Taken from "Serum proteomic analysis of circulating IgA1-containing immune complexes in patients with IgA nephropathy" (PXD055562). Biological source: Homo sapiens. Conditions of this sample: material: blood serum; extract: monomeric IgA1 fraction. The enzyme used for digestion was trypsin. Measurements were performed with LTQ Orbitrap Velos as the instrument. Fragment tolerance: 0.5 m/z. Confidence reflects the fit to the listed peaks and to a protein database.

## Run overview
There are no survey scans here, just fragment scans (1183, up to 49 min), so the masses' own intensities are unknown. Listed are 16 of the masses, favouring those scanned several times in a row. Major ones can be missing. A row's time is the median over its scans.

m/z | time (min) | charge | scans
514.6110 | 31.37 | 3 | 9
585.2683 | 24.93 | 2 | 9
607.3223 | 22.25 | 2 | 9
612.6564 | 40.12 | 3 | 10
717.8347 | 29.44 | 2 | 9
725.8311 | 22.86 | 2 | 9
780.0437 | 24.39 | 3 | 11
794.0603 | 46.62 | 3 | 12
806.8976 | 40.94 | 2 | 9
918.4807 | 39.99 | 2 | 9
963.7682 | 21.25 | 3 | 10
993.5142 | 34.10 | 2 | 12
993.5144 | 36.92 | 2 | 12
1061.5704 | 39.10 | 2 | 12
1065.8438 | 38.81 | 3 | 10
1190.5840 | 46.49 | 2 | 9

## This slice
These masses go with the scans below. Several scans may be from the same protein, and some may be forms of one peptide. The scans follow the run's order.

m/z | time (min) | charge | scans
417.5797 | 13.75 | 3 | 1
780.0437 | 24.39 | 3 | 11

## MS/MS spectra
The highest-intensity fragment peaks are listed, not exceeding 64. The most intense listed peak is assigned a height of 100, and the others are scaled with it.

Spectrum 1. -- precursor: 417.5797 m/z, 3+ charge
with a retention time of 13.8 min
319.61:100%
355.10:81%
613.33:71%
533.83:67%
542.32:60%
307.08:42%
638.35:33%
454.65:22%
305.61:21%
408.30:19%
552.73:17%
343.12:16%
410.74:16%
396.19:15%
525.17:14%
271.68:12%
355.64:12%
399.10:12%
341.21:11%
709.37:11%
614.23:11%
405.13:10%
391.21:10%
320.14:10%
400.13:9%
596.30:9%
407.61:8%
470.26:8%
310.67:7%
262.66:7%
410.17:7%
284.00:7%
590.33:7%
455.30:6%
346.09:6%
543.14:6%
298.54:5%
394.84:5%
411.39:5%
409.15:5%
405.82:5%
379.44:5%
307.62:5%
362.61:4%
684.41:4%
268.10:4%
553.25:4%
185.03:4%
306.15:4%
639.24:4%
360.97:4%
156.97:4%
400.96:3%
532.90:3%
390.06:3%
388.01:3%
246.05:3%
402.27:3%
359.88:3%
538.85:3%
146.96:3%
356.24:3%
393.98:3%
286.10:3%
Possible sequences: {"ALREPAAQAPVK": "99%"}
Peak identities: b6 2+ = 319.61; b7 2+ = 355.10; y6 = 613.33; y10 2+ = 533.83; y5 = 542.32; y6 2+ = 307.08; b6 = 638.35; b9 2+ = 454.65; b11 2+ = 552.73; y3 = 343.12; y4-H2O = 396.19; y5 2+ = 271.68; b3 = 341.21; b7 = 709.37; y6 isotope = 614.23; y8 2+ = 391.21; y6-NH3 = 596.30; b4 = 470.26; y11 2+ = 590.33; y5 isotope = 543.14; y7 = 684.41; b2 = 185.03; b6 isotope = 639.24

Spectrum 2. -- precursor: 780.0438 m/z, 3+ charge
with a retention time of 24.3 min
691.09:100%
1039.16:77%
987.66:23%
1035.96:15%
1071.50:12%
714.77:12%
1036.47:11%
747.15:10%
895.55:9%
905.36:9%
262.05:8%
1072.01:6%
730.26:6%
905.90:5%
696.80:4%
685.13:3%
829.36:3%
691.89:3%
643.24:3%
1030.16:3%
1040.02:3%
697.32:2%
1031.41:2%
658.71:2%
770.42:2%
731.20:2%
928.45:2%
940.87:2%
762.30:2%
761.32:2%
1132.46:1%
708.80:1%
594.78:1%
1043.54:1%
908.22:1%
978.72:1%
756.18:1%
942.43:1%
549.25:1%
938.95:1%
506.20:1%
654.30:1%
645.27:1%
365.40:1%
Possible sequences: {"VPAPPSPQPATYTCVVSHEDSR": "99%"}
Peak identities: y19 3+ = 691.09; b20 2+ = 1039.16; y18 2+ = 987.66; y19 2+ = 1035.96; y20 2+ = 1071.50; y20 3+ = 714.77; y21 3+ = 747.15; y16 2+ = 895.55; y2 = 262.05; y6 = 730.26; b14-H2O 2+ = 696.80; y7 = 829.36; y5 = 643.24; b20-H2O 2+ = 1030.16; y6 isotope = 731.20; b11 = 1043.54

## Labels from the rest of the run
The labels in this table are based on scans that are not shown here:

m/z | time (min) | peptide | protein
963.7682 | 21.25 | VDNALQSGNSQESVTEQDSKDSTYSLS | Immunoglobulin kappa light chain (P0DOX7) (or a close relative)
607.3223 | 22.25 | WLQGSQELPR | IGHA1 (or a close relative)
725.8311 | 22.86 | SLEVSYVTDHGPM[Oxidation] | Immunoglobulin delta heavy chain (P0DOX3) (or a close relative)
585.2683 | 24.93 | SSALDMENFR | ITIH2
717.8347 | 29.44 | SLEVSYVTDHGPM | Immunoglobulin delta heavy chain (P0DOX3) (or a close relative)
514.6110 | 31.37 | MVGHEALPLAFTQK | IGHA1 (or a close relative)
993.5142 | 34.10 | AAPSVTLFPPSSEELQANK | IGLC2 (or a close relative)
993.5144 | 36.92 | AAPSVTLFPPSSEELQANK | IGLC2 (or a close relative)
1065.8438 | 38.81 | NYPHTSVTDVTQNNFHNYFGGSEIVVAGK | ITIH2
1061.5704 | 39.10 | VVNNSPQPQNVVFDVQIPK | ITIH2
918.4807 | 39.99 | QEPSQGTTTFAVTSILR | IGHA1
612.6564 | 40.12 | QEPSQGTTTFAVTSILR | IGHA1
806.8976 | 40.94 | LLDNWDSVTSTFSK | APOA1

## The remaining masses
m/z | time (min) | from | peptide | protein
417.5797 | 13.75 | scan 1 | ALREPAAQAPVK | Immunoglobulin delta heavy chain (P0DOX3) (or a close relative)
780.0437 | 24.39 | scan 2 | VPAPPSPQPATYTCVVSHEDSR | Immunoglobulin delta heavy chain (P0DOX3) (or a close relative)
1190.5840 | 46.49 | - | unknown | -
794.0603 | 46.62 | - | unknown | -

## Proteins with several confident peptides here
- Scans 1 and 2: 2 peptides of Immunoglobulin delta heavy chain (P0DOX3). These scans cover residues 392-403 and 471-492 of its 512 residues. Each could also come from a close relative.